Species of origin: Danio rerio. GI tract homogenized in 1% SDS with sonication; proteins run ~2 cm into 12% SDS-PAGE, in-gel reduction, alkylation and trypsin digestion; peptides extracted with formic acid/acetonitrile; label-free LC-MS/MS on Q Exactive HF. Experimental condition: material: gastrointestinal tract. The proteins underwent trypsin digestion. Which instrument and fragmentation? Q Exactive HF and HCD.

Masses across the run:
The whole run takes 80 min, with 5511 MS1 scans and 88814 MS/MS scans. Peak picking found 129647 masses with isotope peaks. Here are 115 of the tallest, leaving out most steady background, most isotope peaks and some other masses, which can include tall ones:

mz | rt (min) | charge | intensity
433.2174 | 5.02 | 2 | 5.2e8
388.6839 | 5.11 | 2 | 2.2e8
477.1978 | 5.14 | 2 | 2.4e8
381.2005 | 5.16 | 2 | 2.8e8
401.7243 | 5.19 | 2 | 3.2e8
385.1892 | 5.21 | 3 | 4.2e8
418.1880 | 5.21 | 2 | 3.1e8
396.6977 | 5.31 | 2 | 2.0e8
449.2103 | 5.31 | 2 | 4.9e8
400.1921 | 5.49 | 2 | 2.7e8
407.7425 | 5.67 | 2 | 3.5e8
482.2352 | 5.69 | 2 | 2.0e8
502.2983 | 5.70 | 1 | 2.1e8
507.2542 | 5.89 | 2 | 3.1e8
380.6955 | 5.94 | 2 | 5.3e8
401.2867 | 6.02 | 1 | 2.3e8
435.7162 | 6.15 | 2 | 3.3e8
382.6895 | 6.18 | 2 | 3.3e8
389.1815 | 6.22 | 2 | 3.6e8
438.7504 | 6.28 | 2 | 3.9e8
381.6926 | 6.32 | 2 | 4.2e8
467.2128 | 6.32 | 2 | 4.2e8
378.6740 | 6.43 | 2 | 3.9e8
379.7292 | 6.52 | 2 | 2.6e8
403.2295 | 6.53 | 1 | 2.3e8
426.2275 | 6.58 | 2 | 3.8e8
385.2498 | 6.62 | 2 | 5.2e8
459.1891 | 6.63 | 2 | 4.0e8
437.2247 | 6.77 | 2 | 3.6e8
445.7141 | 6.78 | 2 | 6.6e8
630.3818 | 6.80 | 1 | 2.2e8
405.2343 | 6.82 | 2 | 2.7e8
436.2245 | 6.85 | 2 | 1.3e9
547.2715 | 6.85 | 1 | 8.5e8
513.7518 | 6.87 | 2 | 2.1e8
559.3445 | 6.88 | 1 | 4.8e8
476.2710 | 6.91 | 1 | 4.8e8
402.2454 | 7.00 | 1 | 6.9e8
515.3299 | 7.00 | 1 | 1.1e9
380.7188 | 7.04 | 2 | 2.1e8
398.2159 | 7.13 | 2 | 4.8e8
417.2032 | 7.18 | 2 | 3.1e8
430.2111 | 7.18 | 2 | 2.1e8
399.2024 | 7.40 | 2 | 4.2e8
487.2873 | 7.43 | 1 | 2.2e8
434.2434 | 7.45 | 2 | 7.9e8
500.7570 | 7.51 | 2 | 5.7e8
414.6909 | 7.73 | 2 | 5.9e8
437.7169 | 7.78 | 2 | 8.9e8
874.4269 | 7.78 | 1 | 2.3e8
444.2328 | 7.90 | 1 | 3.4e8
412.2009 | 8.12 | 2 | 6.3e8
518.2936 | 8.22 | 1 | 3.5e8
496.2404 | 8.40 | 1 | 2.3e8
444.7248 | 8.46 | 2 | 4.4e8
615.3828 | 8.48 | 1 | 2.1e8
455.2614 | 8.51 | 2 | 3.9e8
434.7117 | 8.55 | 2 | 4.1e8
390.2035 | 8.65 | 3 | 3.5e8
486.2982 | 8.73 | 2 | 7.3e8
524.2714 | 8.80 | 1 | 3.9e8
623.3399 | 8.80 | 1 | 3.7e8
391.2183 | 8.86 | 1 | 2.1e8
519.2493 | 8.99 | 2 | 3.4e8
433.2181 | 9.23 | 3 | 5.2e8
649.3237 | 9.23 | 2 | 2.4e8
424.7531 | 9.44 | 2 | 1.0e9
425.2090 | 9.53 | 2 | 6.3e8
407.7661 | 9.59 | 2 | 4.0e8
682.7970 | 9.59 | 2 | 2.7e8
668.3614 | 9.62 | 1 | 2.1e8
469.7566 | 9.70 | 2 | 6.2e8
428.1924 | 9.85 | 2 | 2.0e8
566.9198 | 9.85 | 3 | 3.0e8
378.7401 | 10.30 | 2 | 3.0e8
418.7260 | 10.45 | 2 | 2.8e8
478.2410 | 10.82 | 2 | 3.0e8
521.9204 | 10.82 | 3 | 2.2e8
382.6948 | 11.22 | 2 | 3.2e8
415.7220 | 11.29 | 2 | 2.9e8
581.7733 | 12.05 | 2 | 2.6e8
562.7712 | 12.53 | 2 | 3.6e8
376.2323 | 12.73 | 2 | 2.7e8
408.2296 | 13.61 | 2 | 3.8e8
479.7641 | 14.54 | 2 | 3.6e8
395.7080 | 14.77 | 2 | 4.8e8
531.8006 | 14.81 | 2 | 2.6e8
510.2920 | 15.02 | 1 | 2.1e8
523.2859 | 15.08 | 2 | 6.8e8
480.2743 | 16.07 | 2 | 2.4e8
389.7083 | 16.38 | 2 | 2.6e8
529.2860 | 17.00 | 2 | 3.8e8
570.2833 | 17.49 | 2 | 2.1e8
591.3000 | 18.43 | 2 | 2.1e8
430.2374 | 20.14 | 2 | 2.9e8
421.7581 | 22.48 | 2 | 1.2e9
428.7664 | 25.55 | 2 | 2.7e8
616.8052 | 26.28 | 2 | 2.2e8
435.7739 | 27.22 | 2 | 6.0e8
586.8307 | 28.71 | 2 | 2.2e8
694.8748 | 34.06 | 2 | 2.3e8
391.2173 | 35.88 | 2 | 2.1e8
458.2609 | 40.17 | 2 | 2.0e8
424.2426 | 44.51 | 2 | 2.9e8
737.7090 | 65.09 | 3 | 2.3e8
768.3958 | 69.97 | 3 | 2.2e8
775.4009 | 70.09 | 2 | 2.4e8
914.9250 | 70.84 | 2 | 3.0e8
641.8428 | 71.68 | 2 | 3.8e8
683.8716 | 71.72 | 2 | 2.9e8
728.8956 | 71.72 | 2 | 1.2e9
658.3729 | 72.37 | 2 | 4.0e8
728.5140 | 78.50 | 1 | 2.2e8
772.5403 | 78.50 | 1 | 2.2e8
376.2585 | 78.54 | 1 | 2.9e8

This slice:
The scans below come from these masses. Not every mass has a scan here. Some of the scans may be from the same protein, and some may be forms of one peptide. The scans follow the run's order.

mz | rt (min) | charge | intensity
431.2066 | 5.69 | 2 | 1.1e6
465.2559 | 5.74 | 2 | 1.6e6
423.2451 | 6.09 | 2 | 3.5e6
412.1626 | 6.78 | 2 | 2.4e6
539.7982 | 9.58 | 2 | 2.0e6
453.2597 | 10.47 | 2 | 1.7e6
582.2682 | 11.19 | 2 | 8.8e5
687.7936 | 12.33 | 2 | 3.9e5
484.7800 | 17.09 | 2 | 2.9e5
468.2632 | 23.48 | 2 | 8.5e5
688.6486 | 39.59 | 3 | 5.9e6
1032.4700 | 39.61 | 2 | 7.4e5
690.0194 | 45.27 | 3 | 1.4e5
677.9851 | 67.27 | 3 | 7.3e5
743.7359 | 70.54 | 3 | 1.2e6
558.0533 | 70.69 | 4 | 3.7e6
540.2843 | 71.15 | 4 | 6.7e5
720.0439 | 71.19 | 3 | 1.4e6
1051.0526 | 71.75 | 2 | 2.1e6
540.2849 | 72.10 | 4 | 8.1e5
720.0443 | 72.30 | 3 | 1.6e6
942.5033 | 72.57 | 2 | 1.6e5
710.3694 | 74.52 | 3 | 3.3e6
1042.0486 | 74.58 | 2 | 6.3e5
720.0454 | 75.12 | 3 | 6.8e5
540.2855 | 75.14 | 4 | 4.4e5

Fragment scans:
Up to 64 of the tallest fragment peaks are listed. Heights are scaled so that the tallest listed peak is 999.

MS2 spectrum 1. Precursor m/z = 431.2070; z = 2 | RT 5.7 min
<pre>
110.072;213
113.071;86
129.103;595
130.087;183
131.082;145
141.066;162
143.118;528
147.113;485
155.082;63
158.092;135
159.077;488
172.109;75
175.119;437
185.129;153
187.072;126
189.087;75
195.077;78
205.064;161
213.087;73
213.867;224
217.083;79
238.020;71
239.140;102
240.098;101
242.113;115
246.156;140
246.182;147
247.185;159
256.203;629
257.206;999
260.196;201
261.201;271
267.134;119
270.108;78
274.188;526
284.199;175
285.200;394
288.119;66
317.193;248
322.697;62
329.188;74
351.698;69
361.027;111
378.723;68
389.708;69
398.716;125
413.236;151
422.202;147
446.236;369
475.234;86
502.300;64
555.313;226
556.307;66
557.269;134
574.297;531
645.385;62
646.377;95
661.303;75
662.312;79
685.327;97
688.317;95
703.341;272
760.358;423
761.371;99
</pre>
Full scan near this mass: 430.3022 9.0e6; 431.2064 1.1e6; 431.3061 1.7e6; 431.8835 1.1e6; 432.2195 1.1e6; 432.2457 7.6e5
Plausible peptides:
1. TGEQEAAR (firm)
From: Integrin beta (itgb2, E7FCN5)
Peak labels:
131.082,a2
141.066,b2-18
158.092,y1-17
159.077,b2
175.119,y1
246.156,y2
270.108,b3-18
288.119,b3
317.193,y3
422.202,p-18(2+)
446.236,y4
557.269,y5-17
574.297,y5
685.327,y6-18
703.341,y6
760.358,y7

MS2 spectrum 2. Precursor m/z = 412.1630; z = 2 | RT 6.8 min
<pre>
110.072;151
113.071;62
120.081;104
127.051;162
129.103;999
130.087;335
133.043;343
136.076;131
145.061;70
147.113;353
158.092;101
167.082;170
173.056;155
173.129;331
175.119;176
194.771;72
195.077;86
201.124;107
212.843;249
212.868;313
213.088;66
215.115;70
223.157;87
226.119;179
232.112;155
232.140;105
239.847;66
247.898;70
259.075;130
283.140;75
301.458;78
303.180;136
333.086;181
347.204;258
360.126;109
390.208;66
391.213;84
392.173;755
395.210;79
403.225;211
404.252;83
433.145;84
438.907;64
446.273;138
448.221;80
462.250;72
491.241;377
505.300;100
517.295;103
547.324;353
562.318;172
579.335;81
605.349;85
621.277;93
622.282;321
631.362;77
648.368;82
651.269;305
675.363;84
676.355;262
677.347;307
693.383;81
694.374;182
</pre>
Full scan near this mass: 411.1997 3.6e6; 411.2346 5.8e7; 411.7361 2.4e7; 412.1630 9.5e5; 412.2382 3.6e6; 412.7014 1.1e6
Plausible peptides:
1. GDC(cam)VC(cam)GR (firm)
From: Integrin beta (itgb2, E7FCN5)
Peak labels:
133.043,imm C(cam)
145.061,a2
158.092,y1-17
173.056,b2
175.119,y1
215.115,y2-17
232.140,y2
333.086,b3
392.173,y3
491.241,y4
651.269,y5

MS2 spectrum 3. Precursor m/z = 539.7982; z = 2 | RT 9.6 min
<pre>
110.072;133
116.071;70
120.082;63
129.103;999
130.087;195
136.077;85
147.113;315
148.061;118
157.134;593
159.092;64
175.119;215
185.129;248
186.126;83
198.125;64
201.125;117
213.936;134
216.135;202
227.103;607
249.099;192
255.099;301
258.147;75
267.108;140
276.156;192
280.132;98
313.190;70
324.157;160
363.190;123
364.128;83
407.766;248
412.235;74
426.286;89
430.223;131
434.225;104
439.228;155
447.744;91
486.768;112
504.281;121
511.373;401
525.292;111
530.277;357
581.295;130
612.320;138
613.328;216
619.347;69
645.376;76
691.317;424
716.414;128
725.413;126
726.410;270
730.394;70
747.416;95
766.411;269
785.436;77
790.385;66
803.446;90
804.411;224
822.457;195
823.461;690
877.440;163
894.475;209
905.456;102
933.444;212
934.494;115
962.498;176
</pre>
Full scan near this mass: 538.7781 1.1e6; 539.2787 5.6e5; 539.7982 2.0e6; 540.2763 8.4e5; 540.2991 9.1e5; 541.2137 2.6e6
Plausible peptides:
1. ALQK(cam)FASKE (good)
From: Apolipoprotein A-Ib (apoa1b, A0A0R4IKF0)
Peak labels:
120.082,imm F
148.061,y1
157.134,a2
185.129,b2
258.147,y2-18
276.156,y2
313.190,b3
363.190,y3
434.225,y4
439.228,y7-17(2+)
447.744,y7(2+)
504.281,y8(2+)
581.295,y5
645.376,b5
716.414,b6
766.411,y6
785.436,b7-18
803.446,b7
877.440,y7-17
894.475,y7

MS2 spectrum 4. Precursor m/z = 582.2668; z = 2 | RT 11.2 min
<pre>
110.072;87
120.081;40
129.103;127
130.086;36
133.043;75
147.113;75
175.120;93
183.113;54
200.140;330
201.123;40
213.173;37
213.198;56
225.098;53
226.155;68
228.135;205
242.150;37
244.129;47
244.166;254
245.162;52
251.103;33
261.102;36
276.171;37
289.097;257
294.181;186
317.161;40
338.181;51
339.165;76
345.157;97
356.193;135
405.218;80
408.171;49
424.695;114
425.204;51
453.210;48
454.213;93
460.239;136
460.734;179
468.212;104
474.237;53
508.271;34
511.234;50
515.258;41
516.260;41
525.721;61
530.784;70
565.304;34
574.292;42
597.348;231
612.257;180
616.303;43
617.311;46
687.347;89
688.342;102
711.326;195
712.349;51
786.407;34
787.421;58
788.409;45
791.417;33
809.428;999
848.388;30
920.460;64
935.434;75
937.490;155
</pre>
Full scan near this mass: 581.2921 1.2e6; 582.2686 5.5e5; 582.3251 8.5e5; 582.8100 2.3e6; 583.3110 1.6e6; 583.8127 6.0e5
Plausible peptides:
1. IDSHVC(cam)YNR (firm)
From: Integrin beta (itgb2, E7FCN5)
Peak labels:
110.072,imm H
133.043,imm C(cam)
175.120,y1
201.123,a2
424.695,y6(2+)
453.210,b4
468.212,y7(2+)
525.721,y8(2+)
612.257,y4
711.326,y5
848.388,y6

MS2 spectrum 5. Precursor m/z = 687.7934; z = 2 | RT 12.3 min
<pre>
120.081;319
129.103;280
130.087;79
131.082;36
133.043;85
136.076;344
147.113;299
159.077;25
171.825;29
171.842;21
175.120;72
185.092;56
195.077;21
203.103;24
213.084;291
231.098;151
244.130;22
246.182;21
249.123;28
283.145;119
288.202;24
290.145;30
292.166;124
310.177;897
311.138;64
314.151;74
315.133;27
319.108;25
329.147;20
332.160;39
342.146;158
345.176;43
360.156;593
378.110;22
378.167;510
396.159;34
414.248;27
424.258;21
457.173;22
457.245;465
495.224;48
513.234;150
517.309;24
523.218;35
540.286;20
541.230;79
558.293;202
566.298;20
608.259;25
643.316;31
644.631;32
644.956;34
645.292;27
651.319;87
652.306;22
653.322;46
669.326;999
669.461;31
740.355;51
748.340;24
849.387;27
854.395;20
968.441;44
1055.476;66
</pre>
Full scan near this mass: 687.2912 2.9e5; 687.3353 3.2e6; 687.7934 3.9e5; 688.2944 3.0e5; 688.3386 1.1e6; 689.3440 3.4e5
Plausible peptides:
1. SAC(cam)SNNSSYIDR picked at isotope +1 (good)
From: Transformation/transcription domain-associated protein (trrap, A0A0R4ITC5)
Peak labels:
131.082,a2
133.043,imm C(cam)
136.076,imm Y
159.077,b2
175.120,y1
290.145,y2
319.108,b3
566.298,y4
608.259,y10(2+)
653.322,y5
740.355,y6
854.395,y7
968.441,y8
1055.476,y9

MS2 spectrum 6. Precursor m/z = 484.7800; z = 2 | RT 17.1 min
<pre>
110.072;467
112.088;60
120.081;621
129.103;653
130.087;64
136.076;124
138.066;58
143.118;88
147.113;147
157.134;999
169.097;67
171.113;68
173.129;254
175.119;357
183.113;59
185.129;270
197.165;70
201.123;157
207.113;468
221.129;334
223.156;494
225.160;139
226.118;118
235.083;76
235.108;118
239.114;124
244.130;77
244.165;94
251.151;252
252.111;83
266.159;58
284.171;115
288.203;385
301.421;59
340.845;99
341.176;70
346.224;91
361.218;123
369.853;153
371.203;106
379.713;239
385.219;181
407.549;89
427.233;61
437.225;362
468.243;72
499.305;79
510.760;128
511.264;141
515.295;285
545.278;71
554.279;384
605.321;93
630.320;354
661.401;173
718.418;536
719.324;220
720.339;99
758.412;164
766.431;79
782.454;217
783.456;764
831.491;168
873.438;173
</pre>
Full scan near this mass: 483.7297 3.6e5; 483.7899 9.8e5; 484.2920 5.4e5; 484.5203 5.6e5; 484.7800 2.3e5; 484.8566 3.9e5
Plausible peptides:
1. HILTTDLR (fair)
From: Transformation/transcription domain-associated protein (trrap, A0A0R4ITC5), if the peptide is right
Peak labels:
110.072,imm H
112.088,imm R-17
175.119,y1
223.156,a2
244.130,y4-17(2+)
251.151,b2
288.203,y2
341.176,b6(2+)
346.224,b3-18
385.219,y3-18
605.321,y5
718.418,y6
831.491,y7

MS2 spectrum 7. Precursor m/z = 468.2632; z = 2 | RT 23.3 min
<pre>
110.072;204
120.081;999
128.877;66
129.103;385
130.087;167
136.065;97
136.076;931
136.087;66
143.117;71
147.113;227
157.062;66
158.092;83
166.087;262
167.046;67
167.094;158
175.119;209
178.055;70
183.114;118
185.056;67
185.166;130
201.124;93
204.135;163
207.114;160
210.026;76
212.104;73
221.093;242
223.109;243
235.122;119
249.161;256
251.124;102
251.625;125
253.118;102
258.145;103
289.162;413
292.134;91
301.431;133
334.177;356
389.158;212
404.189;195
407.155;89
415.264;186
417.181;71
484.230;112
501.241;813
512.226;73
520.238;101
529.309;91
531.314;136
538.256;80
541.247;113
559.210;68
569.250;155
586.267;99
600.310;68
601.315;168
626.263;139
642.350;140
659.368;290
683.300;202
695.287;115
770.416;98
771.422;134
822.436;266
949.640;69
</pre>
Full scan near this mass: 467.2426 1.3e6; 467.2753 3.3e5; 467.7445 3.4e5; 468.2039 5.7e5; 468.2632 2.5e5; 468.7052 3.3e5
Plausible peptides:
1. IYQDLVGK (firm)
From: Transformation/transcription domain-associated protein (trrap, A0A0R4ITC5)
Peak labels:
129.103,y1-18
130.087,y1-17
136.076,imm Y
147.113,y1
204.135,y2
249.161,a2
407.155,int(YQD)
520.238,b4
531.314,y5
642.350,y6-17
659.368,y6
822.436,y7

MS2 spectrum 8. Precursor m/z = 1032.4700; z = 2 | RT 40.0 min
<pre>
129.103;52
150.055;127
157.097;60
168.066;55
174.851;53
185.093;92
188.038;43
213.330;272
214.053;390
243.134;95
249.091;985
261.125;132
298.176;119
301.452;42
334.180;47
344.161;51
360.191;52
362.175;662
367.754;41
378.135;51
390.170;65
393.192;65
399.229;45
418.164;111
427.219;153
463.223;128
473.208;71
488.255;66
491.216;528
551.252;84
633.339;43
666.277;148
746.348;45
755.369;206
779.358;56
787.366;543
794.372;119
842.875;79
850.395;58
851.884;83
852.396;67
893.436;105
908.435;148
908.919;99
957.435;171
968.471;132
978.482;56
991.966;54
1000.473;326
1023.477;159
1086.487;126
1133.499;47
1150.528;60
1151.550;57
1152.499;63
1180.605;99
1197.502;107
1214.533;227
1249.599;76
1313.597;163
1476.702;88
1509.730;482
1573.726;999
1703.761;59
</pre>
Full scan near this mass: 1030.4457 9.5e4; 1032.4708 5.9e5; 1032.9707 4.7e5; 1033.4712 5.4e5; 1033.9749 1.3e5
Plausible peptides:
1. TM(ox)LEPYVQEYKDQM(ox)EK (firm)
From: Apolipoprotein A-Ib (apoa1b, A0A0R4IKF0)
Peak labels:
129.103,y1-18
185.093,b2-64
243.134,int(LE)
249.091,b2
261.125,int(M(ox)L)
298.176,b3-64
334.180,a3
344.161,b3-18
360.191,int(PYV)
362.175,b3
390.170,int(M(ox)LE)
427.219,b4-64
463.223,a4
473.208,b4-18
488.255,int(PYVQ)
491.216,b4
551.252,y4
666.277,y5
755.369,y12-64(2+)
787.366,y12(2+)
794.372,y6
842.875,y13-18(2+)
850.395,b7
851.884,y13(2+)
893.436,y7-64
908.435,y14(2+)
957.435,y7
1000.473,p-64(2+)
1023.477,p-18(2+)
1086.487,y8
1197.502,y9-17
1214.533,y9
1249.599,y10-64
1313.597,y10
1509.730,y12-64
1573.726,y12

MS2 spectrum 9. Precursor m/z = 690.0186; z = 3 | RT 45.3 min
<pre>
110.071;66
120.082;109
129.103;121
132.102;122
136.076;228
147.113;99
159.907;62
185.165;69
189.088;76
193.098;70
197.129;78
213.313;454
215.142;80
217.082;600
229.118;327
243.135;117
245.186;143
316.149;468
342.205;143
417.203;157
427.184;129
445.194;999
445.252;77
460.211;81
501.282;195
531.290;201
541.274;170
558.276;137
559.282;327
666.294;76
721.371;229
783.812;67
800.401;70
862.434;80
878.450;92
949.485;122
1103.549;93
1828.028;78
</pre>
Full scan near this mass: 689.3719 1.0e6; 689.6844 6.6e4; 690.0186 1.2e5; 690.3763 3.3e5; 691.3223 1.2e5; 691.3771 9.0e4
Plausible peptides: no confident match

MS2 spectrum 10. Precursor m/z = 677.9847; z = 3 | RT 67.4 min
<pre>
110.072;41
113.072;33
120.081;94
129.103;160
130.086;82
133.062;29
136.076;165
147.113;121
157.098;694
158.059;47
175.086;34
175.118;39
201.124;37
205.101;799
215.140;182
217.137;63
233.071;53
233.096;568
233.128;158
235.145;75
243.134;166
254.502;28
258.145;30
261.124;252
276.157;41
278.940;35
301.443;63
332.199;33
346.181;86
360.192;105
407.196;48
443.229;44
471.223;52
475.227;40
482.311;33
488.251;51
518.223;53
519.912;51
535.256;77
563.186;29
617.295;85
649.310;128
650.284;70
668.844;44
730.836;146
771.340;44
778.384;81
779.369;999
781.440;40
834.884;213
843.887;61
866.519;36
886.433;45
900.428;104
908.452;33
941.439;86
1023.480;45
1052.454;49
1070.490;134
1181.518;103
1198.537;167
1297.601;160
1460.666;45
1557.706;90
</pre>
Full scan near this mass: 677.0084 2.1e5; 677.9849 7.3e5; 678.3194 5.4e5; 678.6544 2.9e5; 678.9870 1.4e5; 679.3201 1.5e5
Plausible peptides:
1. TMLEPYVQEYKDQMEK (firm)
From: Apolipoprotein A-Ib (apoa1b, A0A0R4IKF0)
Peak labels:
129.103,y1-18
130.086,y1-17
136.076,imm Y
147.113,y1
205.101,a2
215.140,int(LE-28)
233.096,b2
233.128,int(PY-28)
243.134,int(LE)
258.145,y2-18
261.124,int(PY)
276.157,y2
346.181,b3
360.192,int(PYV)
407.196,y3
471.223,y7(2+)
475.227,b4
488.251,int(PYVQ)
518.223,y4-17
535.256,y4
617.295,int(PYVQE)
649.310,y10(2+)
650.284,y5
730.836,y11(2+)
778.384,y6
779.369,y12(2+)
834.884,y13-18(2+)
843.887,y13(2+)
900.428,y14(2+)
941.439,y7
1052.454,y8-18
1070.490,y8
1181.518,y9-17
1198.537,y9
1297.601,y10
1460.666,y11
1557.706,y12

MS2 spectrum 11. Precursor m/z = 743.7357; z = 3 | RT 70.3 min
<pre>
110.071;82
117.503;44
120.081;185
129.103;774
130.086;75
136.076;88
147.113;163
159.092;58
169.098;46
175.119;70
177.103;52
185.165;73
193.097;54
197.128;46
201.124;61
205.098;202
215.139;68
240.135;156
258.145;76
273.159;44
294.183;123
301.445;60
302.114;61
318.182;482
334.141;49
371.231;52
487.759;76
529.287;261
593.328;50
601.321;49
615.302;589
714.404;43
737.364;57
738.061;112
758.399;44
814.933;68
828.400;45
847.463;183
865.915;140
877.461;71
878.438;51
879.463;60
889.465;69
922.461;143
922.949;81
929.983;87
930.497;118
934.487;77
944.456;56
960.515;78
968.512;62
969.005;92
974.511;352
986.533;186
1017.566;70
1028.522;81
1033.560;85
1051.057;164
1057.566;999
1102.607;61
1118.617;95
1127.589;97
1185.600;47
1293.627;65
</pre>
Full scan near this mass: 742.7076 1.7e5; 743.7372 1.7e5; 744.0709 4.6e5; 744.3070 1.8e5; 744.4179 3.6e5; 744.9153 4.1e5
Plausible peptides:
1. KELTELGEQVKPHFEGIFK (firm)
From: Apolipoprotein A-Ib (apoa1b, A0A0R4IKF0)
Peak labels:
110.071,imm H
120.081,imm F
129.103,y1-18
130.086,y1-17
147.113,y1
240.135,b2-18
258.145,b2
294.183,y2
318.182,int(GIF)
334.141,int(FEG)
371.231,b3
487.759,y8(2+)
593.328,y5
601.321,b5
714.404,b6
738.061,p-17(3+)
758.399,y13(2+)
814.933,y14(2+)
877.461,y7
879.463,y15(2+)
929.983,y16(2+)
968.512,b17(2+)
974.511,y8
986.533,y17(2+)
1028.522,b9
1051.057,y18(2+)
1102.607,y9
1127.589,b10

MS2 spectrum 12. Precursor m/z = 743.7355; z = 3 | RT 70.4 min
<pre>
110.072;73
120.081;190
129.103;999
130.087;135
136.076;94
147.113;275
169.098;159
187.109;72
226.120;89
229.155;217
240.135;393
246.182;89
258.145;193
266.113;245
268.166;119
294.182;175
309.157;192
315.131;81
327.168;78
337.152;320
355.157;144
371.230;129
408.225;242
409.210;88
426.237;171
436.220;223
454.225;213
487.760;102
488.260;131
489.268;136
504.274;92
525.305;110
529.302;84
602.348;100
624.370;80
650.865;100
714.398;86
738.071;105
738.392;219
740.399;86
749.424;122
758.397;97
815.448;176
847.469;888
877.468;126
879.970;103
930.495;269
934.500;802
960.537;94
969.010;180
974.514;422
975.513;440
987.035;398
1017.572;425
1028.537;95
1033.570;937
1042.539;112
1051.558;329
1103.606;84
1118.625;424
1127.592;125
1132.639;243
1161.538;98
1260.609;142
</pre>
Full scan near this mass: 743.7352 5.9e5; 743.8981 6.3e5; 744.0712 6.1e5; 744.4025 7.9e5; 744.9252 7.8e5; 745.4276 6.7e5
Same precursor as scan 11 and at about the same time. Shared peaks include that scan's b9, b10, y1, y2, y7, y8, y8(2+) and y13(2+).
Plausible peptides:
1. KELTELGEQVKPHFEGIFK (firm)
From: Apolipoprotein A-Ib (apoa1b, A0A0R4IKF0)
Peak labels:
110.072,imm H
120.081,imm F
129.103,y1-18
130.087,y1-17
147.113,y1
240.135,b2-18
258.145,b2
294.182,y2
315.131,int(GEQ)
371.230,b3
487.760,y8(2+)
714.398,b6
738.071,p-17(3+)
740.399,y6
758.397,y13(2+)
877.468,y7
974.514,y8
975.513,y8 iso1
1028.537,b9
1042.539,y18-17(2+)
1127.592,b10

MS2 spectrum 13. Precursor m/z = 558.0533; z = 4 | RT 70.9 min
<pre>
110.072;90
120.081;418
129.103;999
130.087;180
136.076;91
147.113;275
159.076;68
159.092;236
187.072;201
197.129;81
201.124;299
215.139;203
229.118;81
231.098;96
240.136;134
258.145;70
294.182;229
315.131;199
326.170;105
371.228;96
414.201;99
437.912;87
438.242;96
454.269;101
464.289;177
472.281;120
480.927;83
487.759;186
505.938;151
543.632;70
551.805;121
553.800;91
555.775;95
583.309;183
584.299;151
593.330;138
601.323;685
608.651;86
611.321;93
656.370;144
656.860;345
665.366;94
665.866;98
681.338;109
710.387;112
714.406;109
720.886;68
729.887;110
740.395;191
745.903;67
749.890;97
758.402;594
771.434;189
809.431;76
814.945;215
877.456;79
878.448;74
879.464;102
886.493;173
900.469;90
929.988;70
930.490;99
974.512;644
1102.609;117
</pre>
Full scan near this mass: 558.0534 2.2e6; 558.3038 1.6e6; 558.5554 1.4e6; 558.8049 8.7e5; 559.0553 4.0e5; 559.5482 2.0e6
Same neutral mass as scan 12, at another charge. The peaks in common include that scan's b6, y1, y2, y6, y7, y8, y8(2+) and y13(2+).
Plausible peptides:
1. KELTELGEQVKPHFEGIFK (firm)
From: Apolipoprotein A-Ib (apoa1b, A0A0R4IKF0)
Peak labels:
110.072,imm H
120.081,imm F
129.103,y1-18
130.087,y1-17
147.113,y1
159.076,int(GE-28)
187.072,int(GE)
197.129,int(LT-18)
215.139,int(LT)
231.098,int(TE)
240.136,b2-18
258.145,b2
294.182,y2
315.131,int(GEQ)
371.228,b3
414.201,int(GEQV)
454.269,b4-18
464.289,y4
472.281,b4
487.759,y8(2+)
505.938,y13(3+)
543.632,y14(3+)
551.805,y9(2+)
553.800,p-17(4+)
583.309,b5-18
584.299,b5-17
593.330,y5
601.323,b5
656.370,y11-18(2+)
656.860,y11-17(2+)
665.366,y11(2+)
665.866,y11(2+) iso1
681.338,int(PHFEGI)
714.406,b6
720.886,y12-18(2+)
729.887,y12(2+)
740.395,y6
749.890,y13-17(2+)
758.402,y13(2+)
771.434,b7
814.945,y14(2+)
877.456,y7
879.464,y15(2+)
900.469,b8
929.988,y16(2+)
930.490,y16(2+) iso1
974.512,y8
1102.609,y9

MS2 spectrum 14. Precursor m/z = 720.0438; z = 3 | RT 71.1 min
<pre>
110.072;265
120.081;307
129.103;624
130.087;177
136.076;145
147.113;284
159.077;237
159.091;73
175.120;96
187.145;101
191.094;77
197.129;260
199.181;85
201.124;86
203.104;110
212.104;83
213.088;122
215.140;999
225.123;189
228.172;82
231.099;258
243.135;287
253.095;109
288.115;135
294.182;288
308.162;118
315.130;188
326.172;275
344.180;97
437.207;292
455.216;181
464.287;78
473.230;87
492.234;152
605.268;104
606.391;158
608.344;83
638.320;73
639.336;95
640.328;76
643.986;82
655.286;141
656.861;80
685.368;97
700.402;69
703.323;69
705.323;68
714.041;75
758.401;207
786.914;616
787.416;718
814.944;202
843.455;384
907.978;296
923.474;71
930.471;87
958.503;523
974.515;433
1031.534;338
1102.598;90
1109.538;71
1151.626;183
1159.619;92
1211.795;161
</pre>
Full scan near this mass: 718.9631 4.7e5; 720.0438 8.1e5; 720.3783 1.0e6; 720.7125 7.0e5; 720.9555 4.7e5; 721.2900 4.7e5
Plausible peptides:
1. ELTELGEQVK(cam)PHFEGIFK (speculative)
2. ELTELGE(cam)QVKPHFEGIFK (speculative)
3. ELTELGEQVKPH(cam)FEGIFK (speculative)
4. ELTELGEQVKPHFE(cam)GIFK (speculative)
From: Apolipoprotein A-Ib (apoa1b, A0A0R4IKF0), if the peptide is right
Peak labels (top candidate):
110.072,imm H
120.081,imm F
129.103,y1-18
130.087,y1-17
147.113,y1
203.104,int(TE-28)
213.088,int(TE-18)
215.140,a2
225.123,b2-18
231.099,int(TE)
243.135,b2
294.182,y2
315.130,int(GEQ)
326.172,b3-18
344.180,b3
455.216,b4-18
464.287,y4
473.230,b4
639.336,y16(3+)
685.368,y11-17(2+)
714.041,p-18(3+)
758.401,y12(2+)
786.914,y13(2+)
787.416,y13(2+) iso1
843.455,y14(2+)
907.978,y15(2+)
958.503,y16(2+)
974.515,y8
1159.619,y9

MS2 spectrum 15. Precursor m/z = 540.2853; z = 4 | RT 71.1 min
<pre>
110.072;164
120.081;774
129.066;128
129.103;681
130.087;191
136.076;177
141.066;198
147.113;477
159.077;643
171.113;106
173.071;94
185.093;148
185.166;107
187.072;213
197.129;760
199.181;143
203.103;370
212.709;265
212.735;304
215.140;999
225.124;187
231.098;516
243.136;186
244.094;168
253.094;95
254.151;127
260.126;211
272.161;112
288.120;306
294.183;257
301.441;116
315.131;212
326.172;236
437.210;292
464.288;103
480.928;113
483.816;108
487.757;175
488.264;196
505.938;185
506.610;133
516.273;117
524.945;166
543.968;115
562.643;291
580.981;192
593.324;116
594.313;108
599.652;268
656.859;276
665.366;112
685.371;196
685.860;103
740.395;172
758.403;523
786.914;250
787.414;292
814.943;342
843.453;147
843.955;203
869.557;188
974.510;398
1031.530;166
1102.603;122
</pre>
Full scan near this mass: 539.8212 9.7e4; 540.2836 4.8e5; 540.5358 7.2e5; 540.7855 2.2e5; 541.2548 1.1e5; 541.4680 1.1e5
Against scan 13, this peptide measures about 71.07 Da lighter. Recurring here: that scan's y2, y4, y5, y6, y8, y8(2+), y9 and y11(2+).
Plausible peptides:
1. ELTELGE(cam)QVKPHFEGIFK (tentative)
2. ELTE(cam)LGEQVKPHFEGIFK (speculative)
From: Apolipoprotein A-Ib (apoa1b, A0A0R4IKF0)
Peak labels (top candidate):
110.072,imm H
120.081,imm F
129.103,y1-18
130.087,y1-17
147.113,y1
159.077,int(EG-28)
171.113,int(LG)
187.072,int(EG)
203.103,int(TE-28)
215.140,a2
225.124,b2-18
231.098,int(TE)
243.136,b2
244.094,int(GE(cam))
294.183,y2
315.131,int(E(cam)Q)
326.172,b3-18
464.288,y4
487.757,y8(2+)
505.938,y12(3+)
524.945,y13(3+)
562.643,y14(3+)
593.324,y5
656.859,y11-17(2+)
665.366,y11(2+)
740.395,y6
758.403,y12(2+)
786.914,y13(2+)
787.414,y13(2+) iso1
843.453,y14(2+)
843.955,y14(2+) iso1
974.510,y8
1102.603,y9

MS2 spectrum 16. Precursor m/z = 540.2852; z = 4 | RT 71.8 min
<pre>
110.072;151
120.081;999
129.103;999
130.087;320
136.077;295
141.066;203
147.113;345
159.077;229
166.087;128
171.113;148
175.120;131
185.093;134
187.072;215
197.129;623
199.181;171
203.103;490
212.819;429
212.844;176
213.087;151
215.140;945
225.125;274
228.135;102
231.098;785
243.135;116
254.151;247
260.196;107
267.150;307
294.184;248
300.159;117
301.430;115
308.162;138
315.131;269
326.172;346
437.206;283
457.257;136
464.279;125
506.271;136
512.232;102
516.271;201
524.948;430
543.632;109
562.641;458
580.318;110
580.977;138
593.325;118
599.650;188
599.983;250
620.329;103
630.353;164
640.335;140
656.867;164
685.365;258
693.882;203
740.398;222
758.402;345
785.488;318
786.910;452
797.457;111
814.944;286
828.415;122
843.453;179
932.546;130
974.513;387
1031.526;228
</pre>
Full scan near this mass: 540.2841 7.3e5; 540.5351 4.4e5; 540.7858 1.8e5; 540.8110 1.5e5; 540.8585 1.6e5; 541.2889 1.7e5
Relative to scan 13, this peptide measures about 71.07 Da lighter. The peaks in common include that scan's y1, y2, y4, y5 and y6. Shifted by that mass, divided by the ion's charge: that scan's y9 to 1031.526 (y8 here), y9(2+) to 516.271 (y8(2+) here).
Plausible peptides:
1. ELTELGEQVKPH(cam)FEGIFK (fair)
2. ELTELGEQVK(cam)PHFEGIFK (speculative)
From: Apolipoprotein A-Ib (apoa1b, A0A0R4IKF0), if the peptide is right
Peak labels (top candidate):
110.072,imm H
120.081,imm F
129.103,y1-18
130.087,y1-17
147.113,y1
159.077,int(GE-28)
171.113,int(LG)
187.072,int(GE)
203.103,int(TE-28)
213.087,int(TE-18)
215.140,a2
225.125,b2-18
228.135,int(QV)
231.098,int(TE)
243.135,b2
294.184,y2
315.131,int(GEQ)
326.172,b3-18
464.279,y4
516.271,y8(2+)
524.948,y13(3+)
562.641,y14(3+)
580.318,y9(2+)
593.325,y5
685.365,y11-17(2+)
693.882,y11(2+)
740.398,y6
758.402,y12(2+)
786.910,y13(2+)
843.453,y14(2+)
1031.526,y8

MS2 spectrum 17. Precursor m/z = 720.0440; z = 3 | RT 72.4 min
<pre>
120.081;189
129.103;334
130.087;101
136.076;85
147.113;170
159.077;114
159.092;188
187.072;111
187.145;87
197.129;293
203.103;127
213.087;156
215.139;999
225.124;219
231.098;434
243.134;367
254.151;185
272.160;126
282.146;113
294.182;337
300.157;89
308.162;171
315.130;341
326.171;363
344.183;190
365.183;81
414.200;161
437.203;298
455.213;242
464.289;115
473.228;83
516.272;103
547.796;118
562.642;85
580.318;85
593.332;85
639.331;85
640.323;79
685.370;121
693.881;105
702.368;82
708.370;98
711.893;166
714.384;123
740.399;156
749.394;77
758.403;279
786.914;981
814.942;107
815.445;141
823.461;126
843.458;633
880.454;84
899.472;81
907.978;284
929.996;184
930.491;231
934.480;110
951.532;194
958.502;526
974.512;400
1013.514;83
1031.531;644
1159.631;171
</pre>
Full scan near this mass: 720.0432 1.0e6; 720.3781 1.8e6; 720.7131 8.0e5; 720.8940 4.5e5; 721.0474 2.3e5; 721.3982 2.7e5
Against scan 13, the neutral mass is about 71.07 Da lighter. Shared peaks include scan 13's y1, y2, y4, y5 and y6. Shifted by that mass, divided by the ion's charge: scan 13's y9 to 1031.531 (y8 here), y9(2+) to 516.272 (y8(2+) here).
Plausible peptides:
1. ELTELGEQVKPH(cam)FEGIFK (fair)
From: Apolipoprotein A-Ib (apoa1b, A0A0R4IKF0), if the peptide is right
Peak labels:
120.081,imm F
129.103,y1-18
130.087,y1-17
147.113,y1
159.077,int(GE-28)
187.072,int(GE)
203.103,int(TE-28)
213.087,int(TE-18)
215.139,a2
225.124,b2-18
231.098,int(TE)
243.134,b2
282.146,int(ELG-18)
294.182,y2
300.157,int(ELG)
315.130,int(GEQ)
326.171,b3-18
344.183,b3
414.200,int(GEQV)
455.213,b4-18
464.289,y4
473.228,b4
516.272,y8(2+)
580.318,y9(2+)
593.332,y5
685.370,y11-17(2+)
693.881,y11(2+)
740.399,y6
749.394,y12-18(2+)
758.403,y12(2+)
786.914,y13(2+)
843.458,y14(2+)
899.472,y15-17(2+)
907.978,y15(2+)
934.480,y7
958.502,y16(2+)
1013.514,y8-18
1031.531,y8
1159.631,y9

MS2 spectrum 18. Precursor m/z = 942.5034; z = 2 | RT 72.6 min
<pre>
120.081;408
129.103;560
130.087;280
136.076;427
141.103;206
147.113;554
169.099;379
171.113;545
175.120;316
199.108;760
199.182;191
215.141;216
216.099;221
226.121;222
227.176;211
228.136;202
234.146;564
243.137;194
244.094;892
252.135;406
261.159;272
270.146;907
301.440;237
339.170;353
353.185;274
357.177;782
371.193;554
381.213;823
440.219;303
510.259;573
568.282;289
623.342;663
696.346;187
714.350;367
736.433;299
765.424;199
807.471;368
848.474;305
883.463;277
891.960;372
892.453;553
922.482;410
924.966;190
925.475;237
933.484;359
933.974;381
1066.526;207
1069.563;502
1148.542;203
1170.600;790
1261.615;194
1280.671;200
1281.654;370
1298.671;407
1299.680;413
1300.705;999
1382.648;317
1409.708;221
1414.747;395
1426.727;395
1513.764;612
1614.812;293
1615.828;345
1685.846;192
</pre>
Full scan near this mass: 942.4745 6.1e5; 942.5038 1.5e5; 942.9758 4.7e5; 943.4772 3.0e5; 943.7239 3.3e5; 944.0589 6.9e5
Plausible peptides:
1. ENIINPQNIFQNVVNK (good)
From: Integrin beta (itgb2, E7FCN5)
Peak labels:
120.081,imm F
129.103,y1-18
130.087,y1-17
147.113,y1
216.099,a2
244.094,b2
261.159,y2
339.170,b3-18
357.177,b3
1300.705,y11
1414.747,y12
Another precursor seems to contribute: TPATSQQTFDALLEFSK/2 at m/z 942.47, with b2 199.108, y2 234.146, b3 270.146, b4 371.193, y3 381.213, y4 510.259, y5 623.342, y9 1069.563, y10 1170.600, b12 1261.615, y11 1298.671, y12 1426.727, y13 1513.764, y14 1614.812, y15 1685.846

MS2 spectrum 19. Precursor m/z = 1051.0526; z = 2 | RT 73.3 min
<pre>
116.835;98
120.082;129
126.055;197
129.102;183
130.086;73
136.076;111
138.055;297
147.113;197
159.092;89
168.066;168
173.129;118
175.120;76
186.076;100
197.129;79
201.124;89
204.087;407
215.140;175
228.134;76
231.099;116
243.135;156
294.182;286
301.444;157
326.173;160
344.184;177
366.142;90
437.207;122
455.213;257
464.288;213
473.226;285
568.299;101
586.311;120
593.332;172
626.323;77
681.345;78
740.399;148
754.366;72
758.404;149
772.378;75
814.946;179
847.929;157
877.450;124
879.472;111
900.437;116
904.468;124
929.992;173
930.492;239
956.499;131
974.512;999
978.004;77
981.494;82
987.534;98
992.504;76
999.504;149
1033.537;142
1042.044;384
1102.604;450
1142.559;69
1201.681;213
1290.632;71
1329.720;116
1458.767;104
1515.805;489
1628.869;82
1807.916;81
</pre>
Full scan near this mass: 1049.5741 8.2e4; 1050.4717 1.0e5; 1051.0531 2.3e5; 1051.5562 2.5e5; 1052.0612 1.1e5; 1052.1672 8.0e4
Relative to scan 13, the neutral mass is about 128.09 Da lighter. Shared peaks include that scan's y6, y7, y8, y9, y13(2+), y14(2+), y15(2+) and y16(2+). Shifted by that mass: that scan's b3 to 243.135 (b2 here), b4 to 344.184 (b3 here), b5 to 473.226 (b4 here), b6 to 586.311 (b5 here), b8 to 772.378 (b7 here).
Plausible peptides:
1. ELTELGEQVKPHFEGIFK (firm)
From: Apolipoprotein A-Ib (apoa1b, A0A0R4IKF0)
Peak labels:
120.082,imm F
129.102,y1-18
130.086,y1-17
147.113,y1
215.140,a2
228.134,int(QV)
231.099,int(TE)
243.135,b2
294.182,y2
326.173,b3-18
344.184,b3
455.213,b4-18
464.288,y4
473.226,b4
568.299,b5-18
586.311,b5
593.332,y5
740.399,y6
754.366,b7-18
758.404,y13(2+)
772.378,b7
814.946,y14(2+)
847.929,b15(2+)
877.450,y7
879.472,y15(2+)
900.437,b8
904.468,b16(2+)
929.992,y16(2+)
930.492,y16(2+) iso1
956.499,y8-18
974.512,y8
978.004,b17(2+)
981.494,b9-18
999.504,b9
1042.044,p-18(2+)
1102.604,y9
1201.681,y10
1329.720,y11
1458.767,y12
1515.805,y13
1628.869,y14
1807.916,b16

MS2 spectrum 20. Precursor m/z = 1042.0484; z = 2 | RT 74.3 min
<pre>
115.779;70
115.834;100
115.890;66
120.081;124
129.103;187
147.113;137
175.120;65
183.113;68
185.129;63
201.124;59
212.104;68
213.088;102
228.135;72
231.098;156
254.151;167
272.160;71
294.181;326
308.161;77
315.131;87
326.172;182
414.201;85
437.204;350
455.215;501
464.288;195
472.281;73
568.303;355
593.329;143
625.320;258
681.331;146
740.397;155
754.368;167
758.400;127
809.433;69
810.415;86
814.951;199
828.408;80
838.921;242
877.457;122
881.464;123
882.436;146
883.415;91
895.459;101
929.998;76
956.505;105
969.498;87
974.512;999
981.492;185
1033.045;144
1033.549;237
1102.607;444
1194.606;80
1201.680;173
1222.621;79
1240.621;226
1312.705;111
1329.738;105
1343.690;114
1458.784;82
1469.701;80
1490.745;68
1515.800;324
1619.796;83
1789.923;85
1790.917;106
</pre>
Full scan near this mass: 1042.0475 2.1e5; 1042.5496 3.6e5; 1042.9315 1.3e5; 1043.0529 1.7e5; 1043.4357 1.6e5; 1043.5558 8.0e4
Relative to scan 19, this peptide measures about 18.01 Da lighter. The peaks in common include scan 19's y9, y10, y11, y12, y13, y13(2+), y14(2+) and y16(2+). Shifted by that mass: that scan's b3 to 326.172, b4 to 455.215, b5 to 568.303, b7 to 754.368, b8 to 882.436.
Plausible peptides:
1. E(-h2o)LTELGEQVKPHFEGIFK (fair)
2. ELT(-h2o)ELGEQVKPHFEGIFK (speculative)
From: Apolipoprotein A-Ib (apoa1b, A0A0R4IKF0)
Peak labels (top candidate):
120.081,imm F
129.103,y1-18
147.113,y1
213.088,int(TE-18)
228.135,int(QV)
231.098,int(TE)
294.181,y2
308.161,b3-18
315.131,int(GEQ)
326.172,b3
414.201,int(GEQV)
437.204,b4-18
455.215,b4
464.288,y4
568.303,b5
593.329,y5
625.320,b6
740.397,y6
754.368,b7
758.400,y13(2+)
810.415,b14(2+)
814.951,y14(2+)
838.921,b15(2+)
877.457,y7
882.436,b8
895.459,b16(2+)
929.998,y16(2+)
956.505,y8-18
974.512,y8
981.492,b9
1033.045,p-18(2+)
1033.549,p-17(2+)
1102.607,y9
1201.680,y10
1312.705,y11-17
1329.738,y11
1343.690,b12
1458.784,y12
1490.745,b13
1515.800,y13
1619.796,b14
1789.923,b16
1790.917,b16 iso1

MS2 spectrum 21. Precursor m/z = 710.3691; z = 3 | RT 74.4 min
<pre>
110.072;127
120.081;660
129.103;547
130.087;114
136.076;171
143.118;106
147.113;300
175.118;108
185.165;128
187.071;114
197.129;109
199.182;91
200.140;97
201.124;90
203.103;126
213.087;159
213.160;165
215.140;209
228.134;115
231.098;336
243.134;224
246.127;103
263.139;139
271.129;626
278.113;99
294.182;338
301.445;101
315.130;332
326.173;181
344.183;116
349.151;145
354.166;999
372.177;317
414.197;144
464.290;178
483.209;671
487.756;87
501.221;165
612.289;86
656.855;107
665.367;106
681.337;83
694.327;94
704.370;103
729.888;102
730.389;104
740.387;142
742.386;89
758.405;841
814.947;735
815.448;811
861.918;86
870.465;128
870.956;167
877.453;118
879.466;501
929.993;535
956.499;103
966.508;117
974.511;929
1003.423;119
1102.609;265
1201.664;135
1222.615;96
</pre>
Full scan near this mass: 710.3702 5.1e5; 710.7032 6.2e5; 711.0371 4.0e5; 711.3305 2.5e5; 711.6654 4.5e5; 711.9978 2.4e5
Against scan 19, this peptide measures about 27.99 Da heavier. Shared peaks include that scan's y7, y8, y9, y10, y13(2+), y14(2+), y15(2+) and y16(2+). Moved by the same mass, divided by the ion's charge: that scan's b2 to 271.129, b3 to 372.177, b4 to 501.221, b15(2+) to 861.918.
Plausible peptides:
1. (fo)-ELTELGEQVKPHFEGIFK (good)
From: Apolipoprotein A-Ib (apoa1b, A0A0R4IKF0)
Peak labels:
110.072,imm H
120.081,imm F
129.103,y1-18
130.087,y1-17
147.113,y1
187.071,int(GE)
197.129,int(LT-18)
200.140,int(QV-28)
203.103,int(TE-28)
213.087,int(TE-18)
215.140,int(LT)
228.134,int(QV)
231.098,int(TE)
243.134,a2
271.129,b2
294.182,y2
315.130,int(GEQ)
344.183,a3
354.166,b3-18
372.177,b3
414.197,int(GEQV)
464.290,y4
483.209,b4-18
487.756,y8(2+)
501.221,b4
656.855,y11-17(2+)
665.367,y11(2+)
681.337,int(PHFEGI)
704.370,p-18(3+)
729.888,y12(2+)
730.389,y12(2+) iso1
740.387,y6
758.405,y13(2+)
814.947,y14(2+)
815.448,y14(2+) iso1
861.918,b15(2+)
870.465,y15-18(2+)
870.956,y15-17(2+)
877.453,y7
879.466,y15(2+)
929.993,y16(2+)
956.499,y8-18
974.511,y8
1102.609,y9
1201.664,y10

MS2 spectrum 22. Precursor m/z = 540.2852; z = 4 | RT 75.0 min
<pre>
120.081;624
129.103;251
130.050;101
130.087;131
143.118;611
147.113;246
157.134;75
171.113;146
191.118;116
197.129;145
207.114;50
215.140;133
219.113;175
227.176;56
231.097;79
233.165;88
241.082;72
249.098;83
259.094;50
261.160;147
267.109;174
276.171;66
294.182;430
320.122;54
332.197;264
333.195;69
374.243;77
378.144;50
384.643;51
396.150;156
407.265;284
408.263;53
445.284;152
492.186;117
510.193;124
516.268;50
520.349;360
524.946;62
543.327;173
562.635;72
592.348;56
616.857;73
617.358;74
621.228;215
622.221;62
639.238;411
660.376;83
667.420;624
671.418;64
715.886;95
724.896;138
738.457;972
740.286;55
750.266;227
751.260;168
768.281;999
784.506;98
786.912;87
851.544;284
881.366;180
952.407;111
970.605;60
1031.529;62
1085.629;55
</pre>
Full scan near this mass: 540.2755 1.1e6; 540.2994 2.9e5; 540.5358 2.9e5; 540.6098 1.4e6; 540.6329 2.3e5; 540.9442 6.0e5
Plausible peptides:
1. ELTELGEQVKPH(cam)FEGIFK (speculative)
2. ELTELGEQVKPHFE(cam)GIFK (speculative)
From: Apolipoprotein A-Ib (apoa1b, A0A0R4IKF0), if the peptide is right
Peak labels (top candidate):
120.081,imm F
129.103,y1-18
130.087,y1-17
147.113,y1
215.140,a2
276.171,y2-18
294.182,y2
407.265,y3
516.268,y8(2+)
524.946,y13(3+)
562.635,y14(3+)
786.912,y13(2+)
1031.529,y8

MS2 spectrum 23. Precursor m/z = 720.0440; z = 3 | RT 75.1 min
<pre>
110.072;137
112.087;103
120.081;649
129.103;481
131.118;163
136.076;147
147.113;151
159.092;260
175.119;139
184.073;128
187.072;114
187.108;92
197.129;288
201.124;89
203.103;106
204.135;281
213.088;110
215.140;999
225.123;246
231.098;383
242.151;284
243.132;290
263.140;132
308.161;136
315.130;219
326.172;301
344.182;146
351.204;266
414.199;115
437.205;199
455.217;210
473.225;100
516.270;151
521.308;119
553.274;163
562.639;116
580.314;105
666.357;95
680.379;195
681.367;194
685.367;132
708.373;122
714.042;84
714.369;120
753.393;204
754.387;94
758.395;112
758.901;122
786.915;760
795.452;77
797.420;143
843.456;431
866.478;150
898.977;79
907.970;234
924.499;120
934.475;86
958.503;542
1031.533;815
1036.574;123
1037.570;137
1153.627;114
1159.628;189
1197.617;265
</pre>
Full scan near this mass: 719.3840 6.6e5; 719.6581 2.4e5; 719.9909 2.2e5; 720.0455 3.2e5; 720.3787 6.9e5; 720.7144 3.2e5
Compared with scan 19, the neutral mass is about 57.02 Da heavier. Shared peaks include scan 19's b2, b3 and b4. Shifted by that mass: scan 19's y1 to 204.135, y2 to 351.204, y4 to 521.308, y6 to 797.420, y7 to 934.475.
Plausible peptides:
1. ELTELGEQVKPHFEGIFK(cam) (tentative)
From: Apolipoprotein A-Ib (apoa1b, A0A0R4IKF0), if the peptide is right
Peak labels:
110.072,imm H
120.081,imm F
187.072,int(GE)
187.108,y1-17
203.103,int(TE-28)
204.135,y1
213.088,int(TE-18)
215.140,a2
225.123,b2-18
231.098,int(TE)
243.132,b2
315.130,int(GEQ)
326.172,b3-18
344.182,b3
351.204,y2
414.199,int(GEQV)
455.217,b4-18
473.225,b4
516.270,y8(2+)
521.308,y4
580.314,y9(2+)
681.367,b12(2+)
685.367,y11-17(2+)
714.042,p-18(3+)
714.369,p-17(3+)
758.395,y12(2+)
758.901,y12(2+) iso1
786.915,y13(2+)
797.420,y6
843.456,y14(2+)
898.977,y15-18(2+)
907.970,y15(2+)
934.475,y7
958.503,y16(2+)
1031.533,y8
1159.628,y9

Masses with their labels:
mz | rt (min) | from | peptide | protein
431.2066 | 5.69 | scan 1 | TGEQEAAR | itgb2
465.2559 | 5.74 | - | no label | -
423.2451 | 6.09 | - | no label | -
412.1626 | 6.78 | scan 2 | GDC(cam)VC(cam)GR | itgb2
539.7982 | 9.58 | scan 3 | ALQK(cam)FASKE | apoa1b
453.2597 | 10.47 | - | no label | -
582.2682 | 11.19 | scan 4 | IDSHVC(cam)YNR | itgb2
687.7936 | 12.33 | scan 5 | SAC(cam)SNNSSYIDR picked at isotope +1 | trrap
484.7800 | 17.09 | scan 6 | HILTTDLR (uncertain) | trrap, if the peptide is right
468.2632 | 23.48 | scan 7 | IYQDLVGK | trrap
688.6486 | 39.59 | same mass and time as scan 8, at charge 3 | TM(ox)LEPYVQEYKDQM(ox)EK | apoa1b
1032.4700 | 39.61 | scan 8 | TM(ox)LEPYVQEYKDQM(ox)EK | apoa1b
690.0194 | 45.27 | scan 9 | no label | -
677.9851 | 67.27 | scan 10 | TMLEPYVQEYKDQMEK | apoa1b
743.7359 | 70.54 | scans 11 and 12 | KELTELGEQVKPHFEGIFK | apoa1b
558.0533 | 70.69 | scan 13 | KELTELGEQVKPHFEGIFK | apoa1b
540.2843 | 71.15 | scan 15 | ELTELGE(cam)QVKPHFEGIFK (site uncertain) | apoa1b
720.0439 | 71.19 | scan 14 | ELTELGEQVK(cam)PHFEGIFK (only a guess) | apoa1b, if the peptide is right
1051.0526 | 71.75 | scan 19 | ELTELGEQVKPHFEGIFK | apoa1b
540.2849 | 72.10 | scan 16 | ELTELGEQVKPH(cam)FEGIFK (uncertain) | apoa1b, if the peptide is right
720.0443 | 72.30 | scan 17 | ELTELGEQVKPH(cam)FEGIFK (uncertain) | apoa1b, if the peptide is right
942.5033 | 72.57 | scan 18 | ENIINPQNIFQNVVNK | itgb2
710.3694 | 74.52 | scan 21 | (fo)-ELTELGEQVKPHFEGIFK | apoa1b
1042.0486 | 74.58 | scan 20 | E(-h2o)LTELGEQVKPHFEGIFK (site uncertain) | apoa1b
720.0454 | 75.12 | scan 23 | ELTELGEQVKPHFEGIFK(cam) (uncertain) | apoa1b, if the peptide is right
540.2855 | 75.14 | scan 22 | ELTELGEQVKPH(cam)FEGIFK (only a guess) | apoa1b, if the peptide is right

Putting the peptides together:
- Scans 1, 2, 4 and 18: 4 peptides of Integrin beta (itgb2, E7FCN5). These scans cover residues 54-61, 76-91, 511-517 and 582-590 of its 768 residues.
- Scans 3, 8, 10, 11, 12, 13, 15, 19, 20 and 21: 4 peptides of Apolipoprotein A-Ib (apoa1b, A0A0R4IKF0). These scans cover residues 199-214 and 230-257 of its 257 residues. Scans 14, 16, 17, 22 and 23 may belong here too.
- Scans 5 and 7: 2 peptides of Transformation/transcription domain-associated protein (trrap, A0A0R4ITC5). These scans cover residues 297-304 and 2255-2266 of its 3841 residues. Scan 6 may belong here too.